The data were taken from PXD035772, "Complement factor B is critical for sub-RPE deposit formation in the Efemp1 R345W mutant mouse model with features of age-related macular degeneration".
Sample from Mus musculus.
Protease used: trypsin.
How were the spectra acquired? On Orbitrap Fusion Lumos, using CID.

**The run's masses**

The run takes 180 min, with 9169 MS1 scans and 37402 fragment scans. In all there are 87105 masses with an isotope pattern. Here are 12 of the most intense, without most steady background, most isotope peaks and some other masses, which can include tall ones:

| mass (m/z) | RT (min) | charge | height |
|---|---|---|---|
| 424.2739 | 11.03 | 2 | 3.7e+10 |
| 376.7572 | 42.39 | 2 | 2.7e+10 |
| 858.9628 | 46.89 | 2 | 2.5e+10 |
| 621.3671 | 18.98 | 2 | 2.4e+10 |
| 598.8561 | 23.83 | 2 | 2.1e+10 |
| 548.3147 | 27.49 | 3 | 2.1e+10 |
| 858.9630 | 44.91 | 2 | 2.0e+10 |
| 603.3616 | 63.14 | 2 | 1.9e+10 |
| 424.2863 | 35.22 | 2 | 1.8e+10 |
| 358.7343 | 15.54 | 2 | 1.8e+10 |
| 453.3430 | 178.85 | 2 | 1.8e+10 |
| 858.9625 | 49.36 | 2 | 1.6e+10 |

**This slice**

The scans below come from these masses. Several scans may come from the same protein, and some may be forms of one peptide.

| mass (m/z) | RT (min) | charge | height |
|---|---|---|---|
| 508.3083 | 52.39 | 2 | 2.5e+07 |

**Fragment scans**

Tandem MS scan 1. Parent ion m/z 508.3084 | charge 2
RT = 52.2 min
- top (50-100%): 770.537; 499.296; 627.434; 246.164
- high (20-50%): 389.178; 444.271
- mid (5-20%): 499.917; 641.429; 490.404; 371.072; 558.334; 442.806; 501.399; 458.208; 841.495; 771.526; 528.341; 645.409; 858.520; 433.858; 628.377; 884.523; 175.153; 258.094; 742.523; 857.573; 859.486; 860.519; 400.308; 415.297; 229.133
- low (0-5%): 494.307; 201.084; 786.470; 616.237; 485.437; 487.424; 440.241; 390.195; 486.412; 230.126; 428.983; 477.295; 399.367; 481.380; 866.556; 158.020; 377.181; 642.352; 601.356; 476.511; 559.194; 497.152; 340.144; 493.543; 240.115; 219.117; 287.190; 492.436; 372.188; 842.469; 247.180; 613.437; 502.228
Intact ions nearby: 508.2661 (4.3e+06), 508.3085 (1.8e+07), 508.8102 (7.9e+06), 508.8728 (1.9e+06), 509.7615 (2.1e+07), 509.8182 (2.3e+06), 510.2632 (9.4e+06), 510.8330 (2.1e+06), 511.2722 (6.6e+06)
Top hit: [TMT6plex]-GQLLEAR - 99%
From: Alpha-ketoglutarate-dependent dioxygenase FTO (Fto, Q8BGW1)
Fragment assignments: [(246.164, "y2"), (601.356, "y5"), (287.190, "b1"), (528.341, "b3"), (641.429, "b4"), (841.495, "b6"), (229.133, "y2-NH3"), (499.296, "precursor-H2O²⁺")]

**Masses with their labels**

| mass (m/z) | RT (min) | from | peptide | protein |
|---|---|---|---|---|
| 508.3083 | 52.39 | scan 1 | [TMT6plex]-GQLLEAR | Fto |